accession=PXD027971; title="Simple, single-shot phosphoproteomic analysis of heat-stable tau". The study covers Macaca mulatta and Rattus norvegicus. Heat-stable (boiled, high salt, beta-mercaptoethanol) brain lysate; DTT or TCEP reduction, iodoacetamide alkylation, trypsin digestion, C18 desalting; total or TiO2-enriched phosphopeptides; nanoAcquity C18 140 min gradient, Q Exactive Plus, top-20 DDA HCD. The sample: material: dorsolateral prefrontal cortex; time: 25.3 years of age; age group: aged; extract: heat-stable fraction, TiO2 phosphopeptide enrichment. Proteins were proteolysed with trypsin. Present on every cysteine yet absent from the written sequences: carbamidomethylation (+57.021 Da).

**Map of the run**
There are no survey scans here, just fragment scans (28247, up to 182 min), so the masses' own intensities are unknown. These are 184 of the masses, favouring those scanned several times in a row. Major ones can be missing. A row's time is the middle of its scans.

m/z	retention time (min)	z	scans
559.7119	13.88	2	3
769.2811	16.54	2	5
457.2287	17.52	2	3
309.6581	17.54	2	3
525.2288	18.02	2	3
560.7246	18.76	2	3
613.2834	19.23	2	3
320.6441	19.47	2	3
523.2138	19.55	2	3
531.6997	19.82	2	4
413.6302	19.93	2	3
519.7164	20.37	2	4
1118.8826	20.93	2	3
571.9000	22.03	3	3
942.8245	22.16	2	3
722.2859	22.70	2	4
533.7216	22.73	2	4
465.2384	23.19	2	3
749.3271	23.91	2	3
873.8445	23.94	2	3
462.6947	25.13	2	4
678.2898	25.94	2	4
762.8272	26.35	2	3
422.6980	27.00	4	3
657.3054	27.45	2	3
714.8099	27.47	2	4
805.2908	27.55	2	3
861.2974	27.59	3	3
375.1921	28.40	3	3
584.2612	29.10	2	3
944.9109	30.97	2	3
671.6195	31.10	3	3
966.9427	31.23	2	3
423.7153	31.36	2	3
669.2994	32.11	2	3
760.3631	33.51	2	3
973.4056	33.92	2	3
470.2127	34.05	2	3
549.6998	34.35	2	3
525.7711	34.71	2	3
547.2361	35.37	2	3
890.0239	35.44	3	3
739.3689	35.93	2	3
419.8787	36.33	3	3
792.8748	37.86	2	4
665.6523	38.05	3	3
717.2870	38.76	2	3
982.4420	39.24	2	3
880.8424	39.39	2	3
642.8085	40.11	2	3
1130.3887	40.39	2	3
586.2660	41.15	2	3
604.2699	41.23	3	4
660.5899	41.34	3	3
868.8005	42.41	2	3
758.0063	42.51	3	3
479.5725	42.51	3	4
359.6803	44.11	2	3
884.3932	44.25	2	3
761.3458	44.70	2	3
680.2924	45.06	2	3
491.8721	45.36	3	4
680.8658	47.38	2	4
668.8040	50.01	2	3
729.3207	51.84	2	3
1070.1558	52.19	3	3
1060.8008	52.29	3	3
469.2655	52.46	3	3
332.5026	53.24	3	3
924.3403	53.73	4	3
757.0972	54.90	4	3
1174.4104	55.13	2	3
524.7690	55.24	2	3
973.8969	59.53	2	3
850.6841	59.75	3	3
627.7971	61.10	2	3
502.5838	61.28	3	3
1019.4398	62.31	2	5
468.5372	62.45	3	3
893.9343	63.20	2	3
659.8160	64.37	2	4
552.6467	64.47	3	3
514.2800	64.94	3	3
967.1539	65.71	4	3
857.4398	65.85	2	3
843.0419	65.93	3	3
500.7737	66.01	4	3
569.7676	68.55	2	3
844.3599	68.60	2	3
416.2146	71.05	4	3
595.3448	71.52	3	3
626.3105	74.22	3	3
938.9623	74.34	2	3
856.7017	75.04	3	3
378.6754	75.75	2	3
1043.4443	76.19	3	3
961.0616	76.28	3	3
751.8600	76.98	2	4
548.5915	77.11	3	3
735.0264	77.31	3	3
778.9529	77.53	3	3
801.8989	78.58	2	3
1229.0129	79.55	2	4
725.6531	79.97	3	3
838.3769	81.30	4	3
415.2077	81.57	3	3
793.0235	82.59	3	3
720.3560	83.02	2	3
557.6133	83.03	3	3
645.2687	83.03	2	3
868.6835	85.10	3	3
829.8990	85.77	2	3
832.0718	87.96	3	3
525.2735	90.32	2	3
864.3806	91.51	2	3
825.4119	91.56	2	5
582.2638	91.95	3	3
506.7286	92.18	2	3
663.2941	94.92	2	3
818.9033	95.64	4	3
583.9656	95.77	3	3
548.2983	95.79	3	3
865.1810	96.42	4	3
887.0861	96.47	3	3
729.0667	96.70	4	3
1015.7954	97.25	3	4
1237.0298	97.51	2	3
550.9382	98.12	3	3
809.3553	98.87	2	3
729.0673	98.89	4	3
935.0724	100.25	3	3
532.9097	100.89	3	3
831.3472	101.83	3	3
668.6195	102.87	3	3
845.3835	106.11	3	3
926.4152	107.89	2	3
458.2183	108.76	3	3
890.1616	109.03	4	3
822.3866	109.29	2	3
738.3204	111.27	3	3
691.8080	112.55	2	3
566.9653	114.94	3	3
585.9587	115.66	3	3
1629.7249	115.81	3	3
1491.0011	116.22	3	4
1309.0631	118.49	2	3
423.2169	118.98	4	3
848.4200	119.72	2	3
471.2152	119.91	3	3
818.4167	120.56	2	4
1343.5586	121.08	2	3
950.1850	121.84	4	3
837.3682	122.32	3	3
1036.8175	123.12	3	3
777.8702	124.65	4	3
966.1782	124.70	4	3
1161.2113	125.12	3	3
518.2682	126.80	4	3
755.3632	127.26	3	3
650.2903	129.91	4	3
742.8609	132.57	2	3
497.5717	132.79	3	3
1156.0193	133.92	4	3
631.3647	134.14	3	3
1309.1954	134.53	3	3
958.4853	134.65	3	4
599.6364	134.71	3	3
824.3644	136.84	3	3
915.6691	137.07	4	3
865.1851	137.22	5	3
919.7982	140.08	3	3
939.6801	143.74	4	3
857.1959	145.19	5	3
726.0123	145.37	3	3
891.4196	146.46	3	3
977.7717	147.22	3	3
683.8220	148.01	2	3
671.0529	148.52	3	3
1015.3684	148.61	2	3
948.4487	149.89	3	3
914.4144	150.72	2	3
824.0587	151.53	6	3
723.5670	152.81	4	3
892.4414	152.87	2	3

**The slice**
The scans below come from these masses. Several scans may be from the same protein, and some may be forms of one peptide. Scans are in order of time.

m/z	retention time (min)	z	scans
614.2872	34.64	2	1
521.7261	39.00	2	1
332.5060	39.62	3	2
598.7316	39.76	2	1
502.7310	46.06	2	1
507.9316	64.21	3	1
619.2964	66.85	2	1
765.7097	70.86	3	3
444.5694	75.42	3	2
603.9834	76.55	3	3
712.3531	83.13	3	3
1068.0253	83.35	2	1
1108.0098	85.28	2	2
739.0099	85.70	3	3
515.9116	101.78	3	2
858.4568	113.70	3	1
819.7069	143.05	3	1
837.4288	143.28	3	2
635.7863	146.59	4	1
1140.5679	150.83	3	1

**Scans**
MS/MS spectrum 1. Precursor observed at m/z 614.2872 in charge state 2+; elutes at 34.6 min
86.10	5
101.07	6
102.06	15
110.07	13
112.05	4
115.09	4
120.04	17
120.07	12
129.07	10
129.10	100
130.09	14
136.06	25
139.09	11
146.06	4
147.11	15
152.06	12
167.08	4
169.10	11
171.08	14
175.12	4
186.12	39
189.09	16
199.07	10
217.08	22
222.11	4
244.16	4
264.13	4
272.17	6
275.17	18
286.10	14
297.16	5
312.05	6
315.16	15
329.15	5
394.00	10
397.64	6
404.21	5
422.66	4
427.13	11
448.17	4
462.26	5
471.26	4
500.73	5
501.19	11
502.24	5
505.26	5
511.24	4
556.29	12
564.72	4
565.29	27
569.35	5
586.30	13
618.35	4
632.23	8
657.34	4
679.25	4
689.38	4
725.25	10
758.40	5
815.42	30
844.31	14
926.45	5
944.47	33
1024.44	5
Peaks accounted for:
y1 +K: 147.11
y3 +GA: 275.17
y4 +E: 404.21
y5 +T: 505.26
y6 +L: 618.35
y7 +A: 689.38
b2 +GK: 186.12
b3 +E: 315.16
y1-H2O: 129.10
y1-NH3: 130.09
y8-H3PO4: 758.40
y9-H3PO4: 815.42
y10-H3PO4: 944.47
y10-H2O: 1024.44
b2-NH3: 169.10
b3-H2O: 297.16
parent-H3PO4^2: 565.29
imm L/I: 86.10
imm E: 102.06
Suggested sequence: GKEGS(ph)ALTEGAK
Certainty: 99%

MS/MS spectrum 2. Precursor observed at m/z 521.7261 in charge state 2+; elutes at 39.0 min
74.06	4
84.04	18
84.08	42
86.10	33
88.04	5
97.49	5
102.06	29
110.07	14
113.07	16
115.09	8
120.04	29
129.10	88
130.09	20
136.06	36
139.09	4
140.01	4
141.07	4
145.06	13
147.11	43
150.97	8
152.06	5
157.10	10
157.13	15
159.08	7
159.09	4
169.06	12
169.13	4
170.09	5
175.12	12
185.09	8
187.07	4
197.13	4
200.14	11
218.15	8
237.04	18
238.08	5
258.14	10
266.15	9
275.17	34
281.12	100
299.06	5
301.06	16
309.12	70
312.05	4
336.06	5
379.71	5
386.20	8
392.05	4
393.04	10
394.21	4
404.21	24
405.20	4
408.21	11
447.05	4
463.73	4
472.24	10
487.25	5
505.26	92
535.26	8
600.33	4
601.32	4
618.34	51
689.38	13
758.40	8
Compared with scan 1, this peptide measures about 185.12 Da lighter. The peaks in common include that scan's y1, y3, y4, y5, y6 and y7.
Peaks accounted for:
y1 +K: 147.11
y2 +A: 218.15
y3 +G: 275.17
y4 +E: 404.21
y5 +T: 505.26
y6 +L: 618.34
y7 +A: 689.38
b2 +EG: 187.07
y1-H2O: 129.10
y1-NH3: 130.09
y2-H2O: 200.14
y3-NH3: 258.14
y4-H2O: 386.20
y5-H2O: 487.25
y6-H2O: 600.33
y6-NH3: 601.32
y8-H3PO4: 758.40
y8-H3PO4^2: 379.71
y9-H3PO4^2: 408.21
b2-H2O: 169.06
b3-H2O: 336.06
a1: 102.06
a2: 159.08
imm T: 74.06
imm E-H2O: 84.04
imm K-NH3: 84.08
imm L/I: 86.10
Suggested sequence: EGS(ph)ALTEGAK
Certainty: 99%

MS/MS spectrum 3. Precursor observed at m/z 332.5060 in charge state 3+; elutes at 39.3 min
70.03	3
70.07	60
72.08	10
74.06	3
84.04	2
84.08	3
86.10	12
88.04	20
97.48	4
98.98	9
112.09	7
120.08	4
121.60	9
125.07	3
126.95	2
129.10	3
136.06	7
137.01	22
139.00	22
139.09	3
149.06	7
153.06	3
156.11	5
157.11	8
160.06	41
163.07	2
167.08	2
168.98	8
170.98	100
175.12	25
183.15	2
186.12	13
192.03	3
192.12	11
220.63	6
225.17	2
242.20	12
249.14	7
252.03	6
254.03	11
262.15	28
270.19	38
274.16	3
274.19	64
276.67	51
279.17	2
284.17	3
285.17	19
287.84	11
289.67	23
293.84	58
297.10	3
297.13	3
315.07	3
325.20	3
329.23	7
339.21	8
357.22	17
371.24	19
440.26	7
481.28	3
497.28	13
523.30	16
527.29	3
Peaks accounted for:
y1 +R: 175.12
y2 +V: 274.19
y3 +P: 371.24
y3^2: 186.12
b2 +RL: 270.19
b3 +S: 357.22
y1-H2O: 157.11
b3-H2O: 339.21
b4-H2O: 440.26
b4-H2O^2: 220.63
b5-H3PO4: 527.29
a2: 242.20
a3: 329.23
imm P: 70.07
imm V: 72.08
imm T: 74.06
imm L/I: 86.10
imm R-NH3: 112.09
Suggested sequence: RLSTS(ph)PVR
Certainty: 95%

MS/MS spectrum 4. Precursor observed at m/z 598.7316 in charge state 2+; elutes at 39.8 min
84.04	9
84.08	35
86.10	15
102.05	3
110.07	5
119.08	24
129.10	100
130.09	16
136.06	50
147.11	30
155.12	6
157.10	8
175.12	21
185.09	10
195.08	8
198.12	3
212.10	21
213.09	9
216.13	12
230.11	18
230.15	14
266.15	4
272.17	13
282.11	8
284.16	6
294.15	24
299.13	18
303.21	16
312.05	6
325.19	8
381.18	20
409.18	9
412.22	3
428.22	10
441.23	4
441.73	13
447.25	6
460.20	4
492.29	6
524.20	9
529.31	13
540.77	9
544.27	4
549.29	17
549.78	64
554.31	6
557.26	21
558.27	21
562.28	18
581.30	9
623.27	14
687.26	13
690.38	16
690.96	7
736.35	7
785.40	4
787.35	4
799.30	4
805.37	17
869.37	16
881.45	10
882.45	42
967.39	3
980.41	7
Peaks accounted for:
y1 +K: 147.11
y2 +M(ox): 294.15
y3 +D: 409.18
y4 +D: 524.20
y5 +Y: 687.26
b2 +TQ: 230.11
y1-H2O: 129.10
y1-NH3: 130.09
y2-CH4SO: 230.15
y4-CH4SO: 460.20
y5-CH4SO: 623.27
y6-CH4SO: 736.35
y7-H3PO4: 869.37
b2-H2O: 212.10
b2-NH3: 213.09
b3-H3PO4: 299.13
b4-H3PO4: 412.22
imm Q-NH3: 84.04
imm K-NH3: 84.08
imm L/I: 86.10
Suggested sequence: TQS(ph)IYDDM(ox)K
Certainty: 99%

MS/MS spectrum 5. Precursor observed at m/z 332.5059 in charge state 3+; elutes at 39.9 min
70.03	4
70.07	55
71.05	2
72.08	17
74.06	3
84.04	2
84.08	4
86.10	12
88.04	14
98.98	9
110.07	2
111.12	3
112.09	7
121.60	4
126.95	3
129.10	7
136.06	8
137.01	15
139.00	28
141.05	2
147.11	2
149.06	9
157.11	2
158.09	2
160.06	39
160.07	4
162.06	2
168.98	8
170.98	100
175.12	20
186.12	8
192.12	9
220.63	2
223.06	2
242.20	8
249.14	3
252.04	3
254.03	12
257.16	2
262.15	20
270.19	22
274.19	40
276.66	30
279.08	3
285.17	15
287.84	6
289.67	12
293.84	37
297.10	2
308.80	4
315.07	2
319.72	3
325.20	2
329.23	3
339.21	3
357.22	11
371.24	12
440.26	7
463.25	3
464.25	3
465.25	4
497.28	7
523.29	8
Same precursor as scan 3. Recurring here: that scan's b2, b3, y1, y2, y3 and y3^2.
Peaks accounted for:
y1 +R: 175.12
y2 +V: 274.19
y3 +P: 371.24
y3^2: 186.12
b2 +RL: 270.19
b3 +S: 357.22
y1-H2O: 157.11
y1-NH3: 158.09
y2-NH3: 257.16
b3-H2O: 339.21
b4-H2O: 440.26
b4-H2O^2: 220.63
a2: 242.20
a3: 329.23
imm P: 70.07
imm V: 72.08
imm T: 74.06
imm L/I: 86.10
imm R-NH3: 112.09
Suggested sequence: RLSTS(ph)PVR
Certainty: 95%

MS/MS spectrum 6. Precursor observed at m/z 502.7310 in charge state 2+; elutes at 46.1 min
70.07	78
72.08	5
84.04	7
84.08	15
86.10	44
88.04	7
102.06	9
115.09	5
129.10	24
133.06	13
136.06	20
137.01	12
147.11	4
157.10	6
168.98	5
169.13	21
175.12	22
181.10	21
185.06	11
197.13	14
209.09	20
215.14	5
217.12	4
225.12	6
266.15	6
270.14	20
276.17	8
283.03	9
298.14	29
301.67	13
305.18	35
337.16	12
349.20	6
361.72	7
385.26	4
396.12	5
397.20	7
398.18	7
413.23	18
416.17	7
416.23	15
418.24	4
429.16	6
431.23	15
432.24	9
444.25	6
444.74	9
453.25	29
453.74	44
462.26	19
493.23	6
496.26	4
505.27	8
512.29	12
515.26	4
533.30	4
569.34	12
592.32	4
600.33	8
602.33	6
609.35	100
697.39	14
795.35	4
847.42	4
Peaks accounted for:
y1 +R: 175.12
y2 +T: 276.17
y3 +H: 413.23
y4 +V: 512.29
y5 +P: 609.35
y5^2: 305.18
y6^2 +L: 361.72
b2 +S(ph)D: 283.03
b3 +L: 396.12
y5-NH3: 592.32
b2-H3PO4: 185.06
b3-H3PO4: 298.14
parent-H3PO4^2: 453.74
internal PV-CO: 169.13
internal PV: 197.13
imm P: 70.07
imm V: 72.08
imm L/I: 86.10
imm D: 88.04
Suggested sequence: S(ph)DLPVHTR
Certainty: 99%

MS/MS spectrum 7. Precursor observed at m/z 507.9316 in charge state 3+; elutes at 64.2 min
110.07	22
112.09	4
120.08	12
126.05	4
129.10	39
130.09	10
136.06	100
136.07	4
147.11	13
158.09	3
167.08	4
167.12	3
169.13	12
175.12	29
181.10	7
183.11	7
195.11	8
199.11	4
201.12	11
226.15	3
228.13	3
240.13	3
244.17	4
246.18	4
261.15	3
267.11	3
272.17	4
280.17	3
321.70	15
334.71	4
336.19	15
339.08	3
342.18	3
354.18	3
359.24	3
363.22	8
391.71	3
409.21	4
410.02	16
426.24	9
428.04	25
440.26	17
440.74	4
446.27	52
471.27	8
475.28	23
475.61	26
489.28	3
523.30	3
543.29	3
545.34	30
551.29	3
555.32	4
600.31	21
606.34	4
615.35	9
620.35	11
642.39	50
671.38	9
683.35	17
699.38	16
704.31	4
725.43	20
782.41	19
Peaks accounted for:
y1 +R: 175.12
y3 +AI: 359.24
y4 +S: 446.27
y5 +V: 545.34
y6 +P: 642.39
y6^2: 321.70
y12^2: 683.35
b4: 471.27
b5 +E: 600.31
b6 +V: 699.38
y1-NH3: 158.09
y7-H3PO4: 725.43
y7-H3PO4^2: 363.22
b7-H3PO4: 782.41
b7-H3PO4^2: 391.71
parent-H3PO4^3: 475.28
imm R-NH3: 112.09
parent-H3PO4^3+i: 475.61
Suggested sequence: RKGEEVT(ph)PVSAIR
Certainty: 99%

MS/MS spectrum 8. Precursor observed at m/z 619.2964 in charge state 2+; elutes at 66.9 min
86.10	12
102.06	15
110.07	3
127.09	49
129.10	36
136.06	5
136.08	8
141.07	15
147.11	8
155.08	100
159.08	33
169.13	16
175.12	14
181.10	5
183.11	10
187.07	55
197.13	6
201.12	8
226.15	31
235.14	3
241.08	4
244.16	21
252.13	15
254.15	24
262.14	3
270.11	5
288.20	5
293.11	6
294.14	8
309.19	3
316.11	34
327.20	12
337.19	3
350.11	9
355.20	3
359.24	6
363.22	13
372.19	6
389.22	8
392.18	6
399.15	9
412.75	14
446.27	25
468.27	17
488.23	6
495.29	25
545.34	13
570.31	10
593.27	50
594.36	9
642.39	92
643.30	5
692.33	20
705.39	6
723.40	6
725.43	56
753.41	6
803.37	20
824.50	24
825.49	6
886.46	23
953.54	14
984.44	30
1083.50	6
Relative to scan 7, the neutral mass is about 284.19 Da lighter. Shared peaks include that scan's y1, y3, y4, y5 and y6. Moved by the same mass: scan 7's b4 to 187.07 (b2 here), b5 to 316.11 (b3 here).
Peaks accounted for:
y1 +R: 175.12
y2 +I: 288.20
y3 +A: 359.24
y4 +S: 446.27
y5 +V: 545.34
y6 +P: 642.39
b2 +GE: 187.07
b3 +E: 316.11
y7-H3PO4: 725.43
y7-H3PO4^2: 363.22
y8-H3PO4: 824.50
y8-H3PO4^2: 412.75
y9-H3PO4: 953.54
a2: 159.08
parent-H3PO4^2: 570.31
internal PVSA: 355.20
imm L/I: 86.10
imm E: 102.06
Suggested sequence: GEEVT(ph)PVSAIR
Certainty: 99%

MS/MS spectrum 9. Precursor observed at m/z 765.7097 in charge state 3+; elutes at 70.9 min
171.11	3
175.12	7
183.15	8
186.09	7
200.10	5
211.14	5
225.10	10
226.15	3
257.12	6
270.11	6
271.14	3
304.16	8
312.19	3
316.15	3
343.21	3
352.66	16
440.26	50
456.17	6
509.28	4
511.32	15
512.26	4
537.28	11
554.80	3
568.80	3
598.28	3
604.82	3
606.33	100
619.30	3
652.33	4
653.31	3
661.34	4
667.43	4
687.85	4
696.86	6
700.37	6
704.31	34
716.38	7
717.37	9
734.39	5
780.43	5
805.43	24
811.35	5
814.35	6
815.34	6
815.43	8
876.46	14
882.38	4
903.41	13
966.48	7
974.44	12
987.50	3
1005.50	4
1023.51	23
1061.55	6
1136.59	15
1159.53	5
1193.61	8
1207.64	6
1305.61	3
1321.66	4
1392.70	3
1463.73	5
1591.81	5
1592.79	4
Peaks accounted for:
y1 +R: 175.12
y3 +PA: 343.21
y4 +P: 440.26
y6 +PS(ph): 704.31
y6^2: 352.66
y8 +AQ: 903.41
y9 +A: 974.44
y11 +GQ: 1159.53
b2 +KP: 226.15
b5 +LTA: 511.32
b8 +PGD: 780.43
b10 +GE: 966.48
b11 +G: 1023.51
b11^2: 512.26
b12 +L: 1136.59
b12^2: 568.80
b13 +G: 1193.61
b14 +Q: 1321.66
b14^2: 661.34
b15 +A: 1392.70
b15^2: 696.86
b16 +A: 1463.73
b17 +Q: 1591.81
y5-H3PO4: 509.28
y6-H3PO4: 606.33
y7-H3PO4: 734.39
y7-H2O: 814.35
y7-NH3: 815.34
y8-H3PO4: 805.43
y9-H3PO4: 876.46
y11-H3PO4: 1061.55
b11-H2O: 1005.50
b14-H2O^2: 652.33
b15-H2O^2: 687.85
internal GL: 171.11
internal PL-CO: 183.15
internal GQ: 186.09
internal QA: 200.10
internal PL: 211.14
internal GQA: 257.12
internal PGD: 270.11
internal QAA: 271.14
internal PLT: 312.19
internal PGDGE: 456.17
Suggested sequence: KPLTAPGDGEGLGQAAQPS(ph)PPAR
Certainty: 99%

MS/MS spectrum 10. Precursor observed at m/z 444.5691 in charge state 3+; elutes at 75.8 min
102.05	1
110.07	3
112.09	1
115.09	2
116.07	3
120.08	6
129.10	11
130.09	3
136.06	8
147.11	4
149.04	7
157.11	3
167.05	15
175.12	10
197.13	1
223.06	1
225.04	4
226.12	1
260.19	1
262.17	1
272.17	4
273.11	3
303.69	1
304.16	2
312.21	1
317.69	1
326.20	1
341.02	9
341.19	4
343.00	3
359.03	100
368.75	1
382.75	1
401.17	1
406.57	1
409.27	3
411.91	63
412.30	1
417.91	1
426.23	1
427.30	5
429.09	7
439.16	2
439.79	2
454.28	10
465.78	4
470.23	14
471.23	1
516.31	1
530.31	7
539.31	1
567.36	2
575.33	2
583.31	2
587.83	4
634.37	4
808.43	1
Peaks accounted for:
y1 +R: 175.12
y2 +E: 304.16
b2^2 +RR: 157.11
b4^2 +LP: 262.17
b5^2 +Q: 326.20
b6^2 +L: 382.75
y4-H3PO4: 470.23
y5-H3PO4: 583.31
y7-H3PO4: 808.43
y9-H3PO4^2: 539.31
b3-NH3: 409.27
b5-NH3: 634.37
b5-NH3^2: 317.69
b8-H3PO4^2: 465.78
b9-H3PO4^2: 530.31
parent-H3PO4^3: 411.91
imm E: 102.05
imm R-NH3: 112.09
Suggested sequence: RRLPQLPS(ph)ER
Certainty: 99%

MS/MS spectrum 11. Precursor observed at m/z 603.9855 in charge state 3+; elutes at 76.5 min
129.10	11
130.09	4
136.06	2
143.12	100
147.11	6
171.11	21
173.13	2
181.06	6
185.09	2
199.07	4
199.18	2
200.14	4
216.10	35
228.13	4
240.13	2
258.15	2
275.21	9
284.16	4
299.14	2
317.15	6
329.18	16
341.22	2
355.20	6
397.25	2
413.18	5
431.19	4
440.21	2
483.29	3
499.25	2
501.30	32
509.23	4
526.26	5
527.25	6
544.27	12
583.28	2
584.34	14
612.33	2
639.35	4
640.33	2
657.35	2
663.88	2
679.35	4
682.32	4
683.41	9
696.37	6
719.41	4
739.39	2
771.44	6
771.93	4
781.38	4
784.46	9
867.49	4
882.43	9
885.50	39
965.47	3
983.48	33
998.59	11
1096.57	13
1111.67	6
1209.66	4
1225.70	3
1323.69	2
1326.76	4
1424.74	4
Peaks accounted for:
y1 +K: 147.11
y2 +K: 275.21
y4 +PE: 501.30
y5 +T(ph): 682.32
y6 +V: 781.38
y7 +T: 882.43
y8 +T: 983.48
y9 +I: 1096.57
y10 +L: 1209.66
y11 +N: 1323.69
y12 +T: 1424.74
b2 +GI: 171.11
b3 +S: 258.15
y1-H2O: 129.10
y1-NH3: 130.09
y4-H2O: 483.29
y5-H3PO4: 584.34
y6-H3PO4: 683.41
y7-H3PO4: 784.46
y8-H3PO4: 885.50
y8-H2O: 965.47
y9-H3PO4: 998.59
y10-H3PO4: 1111.67
y12-H3PO4: 1326.76
y12-H3PO4^2: 663.88
y14-H3PO4^2: 771.44
b3-H2O: 240.13
b6-H2O: 583.28
b7-H2O: 696.37
a2: 143.12
internal NL-CO: 200.14
internal SQ: 216.10
internal NL: 228.13
internal SQT-H2O: 299.14
internal SQT: 317.15
internal ISQ: 329.18
internal NLI: 341.22
internal PEK: 355.20
internal SQTN: 431.19
Suggested sequence: GISQTNLITTVT(ph)PEKK
Certainty: 99%

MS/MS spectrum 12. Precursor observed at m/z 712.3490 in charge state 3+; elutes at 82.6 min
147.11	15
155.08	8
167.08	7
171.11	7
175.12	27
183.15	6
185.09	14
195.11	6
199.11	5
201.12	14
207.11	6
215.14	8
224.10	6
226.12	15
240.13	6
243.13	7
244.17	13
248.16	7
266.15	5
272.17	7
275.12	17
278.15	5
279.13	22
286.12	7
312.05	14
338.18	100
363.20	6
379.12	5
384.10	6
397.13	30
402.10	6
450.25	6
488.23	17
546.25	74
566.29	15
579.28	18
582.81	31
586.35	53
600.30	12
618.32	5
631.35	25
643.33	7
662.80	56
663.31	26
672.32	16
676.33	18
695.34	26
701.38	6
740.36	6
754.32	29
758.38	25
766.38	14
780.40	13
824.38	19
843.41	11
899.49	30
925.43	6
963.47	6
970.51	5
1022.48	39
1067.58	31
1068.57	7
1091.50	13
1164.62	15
Peaks accounted for:
y1 +K: 147.11
y2 +T: 248.16
y5 +PQL: 586.35
y6 +D: 701.38
y8 +PT: 899.49
y8^2: 450.25
y9 +A: 970.51
y10 +P: 1067.58
y11 +P: 1164.62
y11^2: 582.81
y12^2 +P: 631.35
internal PPA: 266.15
internal PPPA: 363.20
internal PPAPTD: 579.28
Suggested sequence: GTS(ph)PVGPPTPPPAPTDPQLTK
Certainty: 40%
Close rivals: GTSPVGPPT(ph)PPPAPTDPQLTK 40%; GT(ph)SPVGPPTPPPAPTDPQLTK 5%
The site of the modification is ambiguous.

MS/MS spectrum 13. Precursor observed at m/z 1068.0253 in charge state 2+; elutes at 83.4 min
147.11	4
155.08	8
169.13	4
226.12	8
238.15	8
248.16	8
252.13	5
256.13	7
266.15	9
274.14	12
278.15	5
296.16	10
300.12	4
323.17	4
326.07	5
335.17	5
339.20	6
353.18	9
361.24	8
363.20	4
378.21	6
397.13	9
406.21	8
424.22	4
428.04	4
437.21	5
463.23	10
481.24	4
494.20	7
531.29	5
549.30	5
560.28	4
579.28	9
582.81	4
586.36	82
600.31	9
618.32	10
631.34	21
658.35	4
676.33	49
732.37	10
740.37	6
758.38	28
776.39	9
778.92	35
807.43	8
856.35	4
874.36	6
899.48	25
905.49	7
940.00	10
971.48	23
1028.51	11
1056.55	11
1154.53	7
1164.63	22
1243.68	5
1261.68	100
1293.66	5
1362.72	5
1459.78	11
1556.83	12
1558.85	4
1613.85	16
Peaks accounted for:
y1 +K: 147.11
y2 +T: 248.16
y3 +L: 361.24
y5 +PQ: 586.36
y8 +PTD: 899.48
y11 +PPA: 1164.63
y11^2: 582.81
y12 +P: 1261.68
y12^2: 631.34
y13 +T: 1362.72
y14 +P: 1459.78
y15 +P: 1556.83
y15^2: 778.92
y16 +G: 1613.85
y16^2: 807.43
y18^2 +PV: 905.49
b3 +GTS(ph): 326.07
y12-H2O: 1243.68
y19-H3PO4^2: 940.00
b5-H3PO4: 424.22
b6-H3PO4: 481.24
b9-H3PO4: 776.39
internal GP: 155.08
internal PQ: 226.12
internal GPP: 252.13
internal PPA: 266.15
internal PPT-H2O: 278.15
internal PPT: 296.16
internal PQL: 339.20
internal GPPT: 353.18
internal PPPA: 363.20
internal PVGPPT: 549.30
internal PPAPTD: 579.28
Suggested sequence: GTS(ph)PVGPPTPPPAPTDPQLTK
Certainty: 95%

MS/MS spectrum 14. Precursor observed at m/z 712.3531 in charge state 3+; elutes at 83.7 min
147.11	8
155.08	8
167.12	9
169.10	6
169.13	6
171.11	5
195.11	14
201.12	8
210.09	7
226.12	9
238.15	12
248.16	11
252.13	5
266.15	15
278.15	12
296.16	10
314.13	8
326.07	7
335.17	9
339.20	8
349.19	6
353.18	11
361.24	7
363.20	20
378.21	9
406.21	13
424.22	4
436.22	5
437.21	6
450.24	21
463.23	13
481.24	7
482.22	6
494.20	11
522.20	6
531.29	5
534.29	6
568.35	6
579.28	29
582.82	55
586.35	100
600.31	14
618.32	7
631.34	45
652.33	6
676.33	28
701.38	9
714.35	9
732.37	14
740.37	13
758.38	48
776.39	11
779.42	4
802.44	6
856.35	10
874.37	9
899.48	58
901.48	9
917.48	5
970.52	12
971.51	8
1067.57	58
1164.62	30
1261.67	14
Same neutral mass as scan 13, at another charge and at about the same time. Recurring here: that scan's y2, y3, y5, y8, y11, y11^2, y12 and y12^2.
Peaks accounted for:
y1 +K: 147.11
y2 +T: 248.16
y3 +L: 361.24
y5 +PQ: 586.35
y6 +D: 701.38
y8 +PT: 899.48
y8^2: 450.24
y9 +A: 970.52
y10 +P: 1067.57
y10^2: 534.29
y11 +P: 1164.62
y11^2: 582.82
y12 +P: 1261.67
y12^2: 631.34
b3 +GTS(ph): 326.07
b5 +PV: 522.20
b9: 874.37
y5-H2O: 568.35
b5-H3PO4: 424.22
b6-H3PO4: 481.24
b9-H3PO4: 776.39
a5: 494.20
internal GP: 155.08
internal PP-CO: 167.12
internal PA: 169.10
internal PP: 195.11
internal PQ: 226.12
internal GPP: 252.13
internal PPA: 266.15
internal PPT-H2O: 278.15
internal PPT: 296.16
internal PTD: 314.13
internal PQL: 339.20
internal GPPT: 353.18
internal PPPA: 363.20
internal PAPTD: 482.22
internal PPAPTD: 579.28
internal PTDPQL: 652.33
Suggested sequence: GTS(ph)PVGPPTPPPAPTDPQLTK
Certainty: 85%
Close rivals: GT(ph)SPVGPPTPPPAPTDPQLTK 15%
The site of the modification is ambiguous.

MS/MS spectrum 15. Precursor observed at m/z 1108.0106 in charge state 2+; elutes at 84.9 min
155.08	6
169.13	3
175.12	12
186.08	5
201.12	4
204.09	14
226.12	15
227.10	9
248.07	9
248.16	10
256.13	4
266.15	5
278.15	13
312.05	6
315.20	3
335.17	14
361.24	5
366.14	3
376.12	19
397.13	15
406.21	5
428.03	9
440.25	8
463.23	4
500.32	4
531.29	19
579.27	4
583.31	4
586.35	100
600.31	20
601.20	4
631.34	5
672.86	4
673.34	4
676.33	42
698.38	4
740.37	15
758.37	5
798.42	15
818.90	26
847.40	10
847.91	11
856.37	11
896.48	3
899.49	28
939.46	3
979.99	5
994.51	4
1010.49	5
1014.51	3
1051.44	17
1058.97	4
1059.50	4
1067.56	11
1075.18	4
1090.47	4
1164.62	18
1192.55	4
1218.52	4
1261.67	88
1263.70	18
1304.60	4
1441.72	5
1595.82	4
Relative to scan 14, this peptide measures about 79.97 Da heavier. The peaks in common include that scan's y2, y3, y5, y8, y10, y11, y12 and y12^2.
Peaks accounted for:
y2 +TK: 248.16
y3 +L: 361.24
y5 +PQ: 586.35
y8 +PTD: 899.49
y10 +PA: 1067.56
y11 +P: 1164.62
y12 +P: 1261.67
y12^2: 631.34
y15^2 +PPT(ph): 818.90
y16^2 +G: 847.40
y13-H3PO4^2: 672.86
y16-H3PO4: 1595.82
y16-H3PO4^2: 798.42
y18-H3PO4^2: 896.48
y19-H3PO4^2: 979.99
b9-H3PO4: 856.37
internal GP: 155.08
internal PQ: 226.12
internal PPA: 266.15
internal PPT(ph): 376.12
internal PQLT: 440.25
internal PPAPTD: 579.27
y16^2+i: 847.91
Suggested sequence: GTS(ph)PVGPPT(ph)PPPAPTDPQLTK
Certainty: 90%
Close rivals: GT(ph)SPVGPPT(ph)PPPAPTDPQLTK 5%
The site of the modification is ambiguous.

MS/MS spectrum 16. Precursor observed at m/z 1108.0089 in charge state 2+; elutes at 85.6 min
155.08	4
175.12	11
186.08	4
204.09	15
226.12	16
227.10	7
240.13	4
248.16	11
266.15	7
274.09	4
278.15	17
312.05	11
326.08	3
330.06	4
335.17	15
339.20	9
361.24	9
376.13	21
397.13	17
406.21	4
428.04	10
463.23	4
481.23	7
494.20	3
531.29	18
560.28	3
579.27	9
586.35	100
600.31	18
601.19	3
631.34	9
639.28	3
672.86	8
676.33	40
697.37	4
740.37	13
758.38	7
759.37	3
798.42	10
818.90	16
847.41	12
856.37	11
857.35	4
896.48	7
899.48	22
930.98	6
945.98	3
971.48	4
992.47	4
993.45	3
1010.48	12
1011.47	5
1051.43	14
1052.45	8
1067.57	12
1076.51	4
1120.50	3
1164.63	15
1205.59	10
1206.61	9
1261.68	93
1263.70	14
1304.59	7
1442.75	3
Same precursor as scan 15. The peaks in common include that scan's y5, y8, y10, y11, y12, y12^2, y15^2 and y16^2.
Peaks accounted for:
y2 +TK: 248.16
y3 +L: 361.24
y5 +PQ: 586.35
y8 +PTD: 899.48
y10 +PA: 1067.57
y11 +P: 1164.63
y12 +P: 1261.68
y12^2: 631.34
y15^2 +PPT(ph): 818.90
y16^2 +G: 847.41
b3 +GTS(ph): 326.08
y13-H3PO4^2: 672.86
y16-H3PO4^2: 798.42
y18-H3PO4^2: 896.48
b6-H3PO4: 481.23
b9-H3PO4: 856.37
internal GP: 155.08
internal PQ: 226.12
internal PPA: 266.15
internal PQL: 339.20
internal PPT(ph): 376.13
internal PPAPTD: 579.27
Suggested sequence: GTS(ph)PVGPPT(ph)PPPAPTDPQLTK
Certainty: 80%
Close rivals: GT(ph)SPVGPPT(ph)PPPAPTDPQLTK 20%
The site of the modification is ambiguous.

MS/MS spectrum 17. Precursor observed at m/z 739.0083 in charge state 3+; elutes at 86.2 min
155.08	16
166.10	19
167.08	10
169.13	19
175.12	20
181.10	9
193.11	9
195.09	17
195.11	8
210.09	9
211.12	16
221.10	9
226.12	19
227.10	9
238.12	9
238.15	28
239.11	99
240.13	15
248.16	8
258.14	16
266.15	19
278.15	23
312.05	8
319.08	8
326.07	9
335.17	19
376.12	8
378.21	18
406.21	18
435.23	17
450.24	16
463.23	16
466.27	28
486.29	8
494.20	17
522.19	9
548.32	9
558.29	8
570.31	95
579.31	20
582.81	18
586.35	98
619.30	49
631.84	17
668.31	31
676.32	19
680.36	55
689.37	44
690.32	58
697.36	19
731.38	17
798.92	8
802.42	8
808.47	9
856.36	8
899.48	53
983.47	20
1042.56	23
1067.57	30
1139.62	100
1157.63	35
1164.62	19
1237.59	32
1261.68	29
Same neutral mass as scan 15, in a different charge state. Shared peaks include that scan's y2, y5, y8, y10, y11 and y12.
Peaks accounted for:
y2 +TK: 248.16
y5 +PQL: 586.35
y7 +TD: 802.42
y8 +P: 899.48
y8^2: 450.24
y10 +PA: 1067.57
y11 +P: 1164.62
y11^2: 582.81
y12 +P: 1261.68
b3 +GTS(ph): 326.07
b5 +PV: 522.19
b9-H3PO4: 856.36
a5: 494.20
Suggested sequence: GTS(ph)PVGPPT(ph)PPPAPTDPQLTK
Certainty: 75%
Close rivals: GT(ph)SPVGPPT(ph)PPPAPTDPQLTK 10%
The site of the modification is ambiguous.

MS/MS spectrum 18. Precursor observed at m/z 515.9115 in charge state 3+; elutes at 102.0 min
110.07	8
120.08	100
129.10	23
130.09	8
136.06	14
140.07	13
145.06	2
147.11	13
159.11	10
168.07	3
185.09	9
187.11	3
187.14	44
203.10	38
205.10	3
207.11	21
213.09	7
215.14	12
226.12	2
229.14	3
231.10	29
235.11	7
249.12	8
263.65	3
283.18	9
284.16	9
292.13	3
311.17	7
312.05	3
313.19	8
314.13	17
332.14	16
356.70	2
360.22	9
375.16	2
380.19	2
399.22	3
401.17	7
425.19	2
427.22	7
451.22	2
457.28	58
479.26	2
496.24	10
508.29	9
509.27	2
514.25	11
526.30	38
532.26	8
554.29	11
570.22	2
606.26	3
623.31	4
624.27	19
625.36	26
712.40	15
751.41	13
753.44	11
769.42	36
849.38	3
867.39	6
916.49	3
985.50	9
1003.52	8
Peaks accounted for:
y1 +K: 147.11
y4 +GGV: 360.22
y5 +P: 457.28
y5^2: 229.14
y6 +S(ph): 624.27
y9 +GSV: 867.39
b2 +TE: 231.10
b3 +T: 332.14
b5 +IS: 532.26
y1-H2O: 129.10
y1-NH3: 130.09
y6-H3PO4: 526.30
y6-H2O: 606.26
y6-H3PO4^2: 263.65
y7-H3PO4: 625.36
y7-H3PO4^2: 313.19
y8-H3PO4: 712.40
y8-H3PO4^2: 356.70
y9-H3PO4: 769.42
y9-H2O: 849.38
y9-H2O^2: 425.19
y10-H3PO4: 916.49
y11-H3PO4: 1003.52
b2-H2O: 213.09
b3-H2O: 314.13
b4-H2O: 427.22
b5-H2O: 514.25
a2: 203.10
internal GS: 145.06
internal SV-CO: 159.11
internal SV: 187.11
internal TI-CO: 187.14
internal FG: 205.10
internal SF-CO: 207.11
internal TI: 215.14
internal SF: 235.11
internal SFG: 292.13
internal PGGV: 311.17
imm F: 120.08
Suggested sequence: TETISFGSVS(ph)PGGVK
Certainty: 99%

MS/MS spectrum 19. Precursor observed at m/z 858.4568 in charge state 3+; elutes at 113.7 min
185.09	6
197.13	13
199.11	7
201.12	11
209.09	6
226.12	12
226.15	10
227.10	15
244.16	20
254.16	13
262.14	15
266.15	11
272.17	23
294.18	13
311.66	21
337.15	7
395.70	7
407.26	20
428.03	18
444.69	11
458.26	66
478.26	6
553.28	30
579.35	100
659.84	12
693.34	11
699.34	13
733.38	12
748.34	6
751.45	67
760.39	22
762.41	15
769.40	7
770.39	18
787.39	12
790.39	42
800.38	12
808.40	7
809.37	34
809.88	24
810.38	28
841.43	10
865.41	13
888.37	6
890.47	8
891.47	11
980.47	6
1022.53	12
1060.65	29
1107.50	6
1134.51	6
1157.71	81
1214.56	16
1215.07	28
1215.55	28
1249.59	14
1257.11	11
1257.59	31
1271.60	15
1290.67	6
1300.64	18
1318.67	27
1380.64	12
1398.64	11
Peaks accounted for:
y2 +PR: 272.17
y7: 751.45
y10 +PVL: 1060.65
y11 +P: 1157.71
y11^2: 579.35
b7: 699.34
y2-H2O: 254.16
b9-H3PO4: 865.41
b13-H3PO4: 1318.67
b13-H2O: 1398.64
b13-H3PO4^2: 659.84
b14-H2O^2: 748.34
internal PAP: 266.15
internal VPP: 294.18
internal PPVL: 407.26
Suggested sequence: ESSPAARPS(ph)PEKVPPVLPAPLTPR
Certainty: 70%
Close rivals: ESS(ph)PAARPSPEKVPPVLPAPLTPR 15%; ES(ph)SPAARPSPEKVPPVLPAPLTPR 5%
The site of the modification is ambiguous.

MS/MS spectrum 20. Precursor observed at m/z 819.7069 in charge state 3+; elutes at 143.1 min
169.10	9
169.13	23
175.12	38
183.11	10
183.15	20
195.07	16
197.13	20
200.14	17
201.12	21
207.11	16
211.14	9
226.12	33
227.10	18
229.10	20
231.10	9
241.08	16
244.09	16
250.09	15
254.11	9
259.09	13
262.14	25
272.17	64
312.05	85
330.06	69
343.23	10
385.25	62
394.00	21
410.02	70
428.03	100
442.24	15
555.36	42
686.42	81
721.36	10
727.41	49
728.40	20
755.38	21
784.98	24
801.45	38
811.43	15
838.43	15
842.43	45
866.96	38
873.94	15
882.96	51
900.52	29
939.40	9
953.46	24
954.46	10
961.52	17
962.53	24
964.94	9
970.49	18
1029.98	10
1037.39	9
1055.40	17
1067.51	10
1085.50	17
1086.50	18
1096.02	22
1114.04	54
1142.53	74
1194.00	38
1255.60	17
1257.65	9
Peaks accounted for:
y1 +R: 175.12
y2 +P: 272.17
y3 +L: 385.25
y5 +AV: 555.36
y7 +GD: 727.41
y8 +D: 842.43
y9 +Q: 970.49
y11 +GD: 1142.53
b2 +AP: 169.10
b3 +G: 226.12
b10: 1055.40
y9-NH3: 953.46
y10-H2O: 1067.51
b10-H2O: 1037.39
internal GDA: 244.09
Suggested sequence: APGEST(ph)PTSFFIGDQDGDAVLPR
Certainty: 55%
Close rivals: APGES(ph)TPTSFFIGDQDGDAVLPR 25%; APGESTPT(ph)SFFIGDQDGDAVLPR 10%; APGESTPTS(ph)FFIGDQDGDAVLPR 5%
The site of the modification is ambiguous.

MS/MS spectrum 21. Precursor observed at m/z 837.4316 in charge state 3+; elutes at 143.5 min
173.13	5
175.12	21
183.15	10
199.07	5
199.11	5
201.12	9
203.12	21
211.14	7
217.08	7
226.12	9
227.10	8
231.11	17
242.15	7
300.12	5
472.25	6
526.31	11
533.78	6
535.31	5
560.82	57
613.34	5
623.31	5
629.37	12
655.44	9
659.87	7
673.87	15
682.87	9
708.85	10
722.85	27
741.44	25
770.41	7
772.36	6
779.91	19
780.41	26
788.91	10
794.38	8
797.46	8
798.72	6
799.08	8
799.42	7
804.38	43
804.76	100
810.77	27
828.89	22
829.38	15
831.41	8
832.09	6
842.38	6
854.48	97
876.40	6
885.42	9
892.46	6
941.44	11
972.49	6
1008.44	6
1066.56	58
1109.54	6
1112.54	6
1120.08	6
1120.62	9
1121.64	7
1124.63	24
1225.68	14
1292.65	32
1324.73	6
Peaks accounted for:
y1 +R: 175.12
y5: 629.37
y7 +PA: 797.46
y8 +G: 854.48
y10 +PD: 1066.56
y10^2: 533.78
y12 +PE: 1292.65
y16^2: 885.42
b2 +MV: 231.11
b4 +IQ: 472.25
b6 +LR: 741.44
b9^2 +PGR: 526.31
b12^2 +S(ph)PE: 722.85
b14^2 +PD: 828.89
b17^2 +GPA: 941.44
y16-H2O^2: 876.40
b10-H3PO4^2: 560.82
b12-H3PO4^2: 673.87
b14-H3PO4^2: 779.91
b17-H3PO4^2: 892.46
a2: 203.12
parent-H3PO4^3: 804.76
parent-H2O^3: 831.41
internal PE-CO: 199.11
internal GPA: 226.12
internal PE: 227.10
internal IQ: 242.15
b14-H3PO4^2+i: 780.41
Suggested sequence: MVIQLRPGRS(ph)PEPDGPAPPFLR
Certainty: 90%

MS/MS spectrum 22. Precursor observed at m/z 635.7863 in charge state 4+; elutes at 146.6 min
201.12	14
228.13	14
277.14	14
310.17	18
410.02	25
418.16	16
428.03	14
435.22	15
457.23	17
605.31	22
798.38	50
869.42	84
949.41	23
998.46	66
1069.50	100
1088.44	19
Peaks accounted for: no ion series assigned
Suggested sequence: unknown

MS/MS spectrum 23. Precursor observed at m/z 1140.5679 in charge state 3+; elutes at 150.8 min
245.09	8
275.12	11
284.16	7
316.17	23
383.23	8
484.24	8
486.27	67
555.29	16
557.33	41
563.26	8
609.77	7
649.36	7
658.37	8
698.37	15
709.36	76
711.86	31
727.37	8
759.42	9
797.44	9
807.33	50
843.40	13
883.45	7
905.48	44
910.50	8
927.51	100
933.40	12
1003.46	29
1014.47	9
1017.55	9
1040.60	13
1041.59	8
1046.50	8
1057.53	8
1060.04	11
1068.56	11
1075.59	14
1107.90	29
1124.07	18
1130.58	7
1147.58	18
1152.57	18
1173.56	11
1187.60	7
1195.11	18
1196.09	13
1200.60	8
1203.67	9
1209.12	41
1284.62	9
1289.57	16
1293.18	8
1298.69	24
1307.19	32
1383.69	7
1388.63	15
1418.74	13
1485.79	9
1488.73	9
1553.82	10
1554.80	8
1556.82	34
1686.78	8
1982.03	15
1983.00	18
Peaks accounted for:
y5: 486.27
y8 +PGS(ph): 807.33
y10 +PV: 1003.46
y12 +GL: 1173.56
b3 +MAL: 316.17
b10: 1147.58
b14: 1485.79
b15 +A: 1556.82
b19: 1982.03
b20^2 +H: 1060.04
b21^2 +Q: 1124.07
b22^2 +G: 1152.57
b23^2 +L: 1209.12
b25^2 +PV: 1307.19
y6-H3PO4: 555.29
y8-H3PO4: 709.36
y10-H3PO4: 905.48
y12-H3PO4: 1075.59
y18-H3PO4^2: 883.45
b23-NH3^2: 1200.60
b28-H3PO4^2: 1418.74
parent-H3PO4^3: 1107.90
internal PQAEH: 563.26
Suggested sequence: MALLQEFASRPLGAAPQAEHQGLPVPGS(ph)PGGQK
Certainty: 90%

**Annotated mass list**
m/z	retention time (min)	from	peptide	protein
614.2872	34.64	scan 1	GKEGS(ph)ALTEGAK	EPB41L3
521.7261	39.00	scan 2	EGS(ph)ALTEGAK	EPB41L3
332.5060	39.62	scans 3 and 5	RLSTS(ph)PVR	EPB41L3
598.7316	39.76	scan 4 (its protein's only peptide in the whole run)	TQS(ph)IYDDM(ox)K	SLC1A2 (rests on one peptide)
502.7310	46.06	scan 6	S(ph)DLPVHTR	FHA domain-containing protein (G7MWJ0)
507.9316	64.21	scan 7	RKGEEVT(ph)PVSAIR	EPB41L3
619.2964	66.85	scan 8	GEEVT(ph)PVSAIR	EPB41L3
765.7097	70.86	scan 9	KPLTAPGDGEGLGQAAQPS(ph)PPAR	FHA domain-containing protein (G7MWJ0)
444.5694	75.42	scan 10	RRLPQLPS(ph)ER	FHA domain-containing protein (G7MWJ0)
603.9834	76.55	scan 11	GISQTNLITTVT(ph)PEKK	EPB41L3
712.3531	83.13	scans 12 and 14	GTS(ph)PVGPPTPPPAPTDPQLTK (site uncertain)	FHA domain-containing protein (G7MWJ0)
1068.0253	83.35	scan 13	GTS(ph)PVGPPTPPPAPTDPQLTK	FHA domain-containing protein (G7MWJ0)
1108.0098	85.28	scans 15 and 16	GTS(ph)PVGPPT(ph)PPPAPTDPQLTK (site uncertain)	FHA domain-containing protein (G7MWJ0)
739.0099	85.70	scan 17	GTS(ph)PVGPPT(ph)PPPAPTDPQLTK (site uncertain)	FHA domain-containing protein (G7MWJ0)
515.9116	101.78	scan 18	TETISFGSVS(ph)PGGVK	EPB41L3
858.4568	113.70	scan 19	ESSPAARPS(ph)PEKVPPVLPAPLTPR (site uncertain)	FHA domain-containing protein (G7MWJ0)
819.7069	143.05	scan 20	APGEST(ph)PTSFFIGDQDGDAVLPR (site uncertain)	FHA domain-containing protein (G7MWJ0)
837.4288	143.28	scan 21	MVIQLRPGRS(ph)PEPDGPAPPFLR	FHA domain-containing protein (G7MWJ0)
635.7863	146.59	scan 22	not assigned	-
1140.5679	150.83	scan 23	MALLQEFASRPLGAAPQAEHQGLPVPGS(ph)PGGQK	FHA domain-containing protein (G7MWJ0)

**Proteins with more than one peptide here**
- Scans 1, 2, 3, 5, 7, 8, 11 and 18: 7 peptides of Erythrocyte membrane protein band 4.1 like 3 (EPB41L3, A0A5F7ZP96). These scans cover residues 621-636, 649-661, 921-928, 1356-1367 and 1418-1432 of its 1552 residues.
- Scans 6, 9, 10, 12, 13, 14, 15, 16, 17, 19, 20, 21 and 23: 8 peptides of FHA domain-containing protein (EGK_18602, G7MWJ0). These scans cover residues 341-348, 511-555, 629-661, 700-709, 789-834 and 845-866 of its 1590 residues.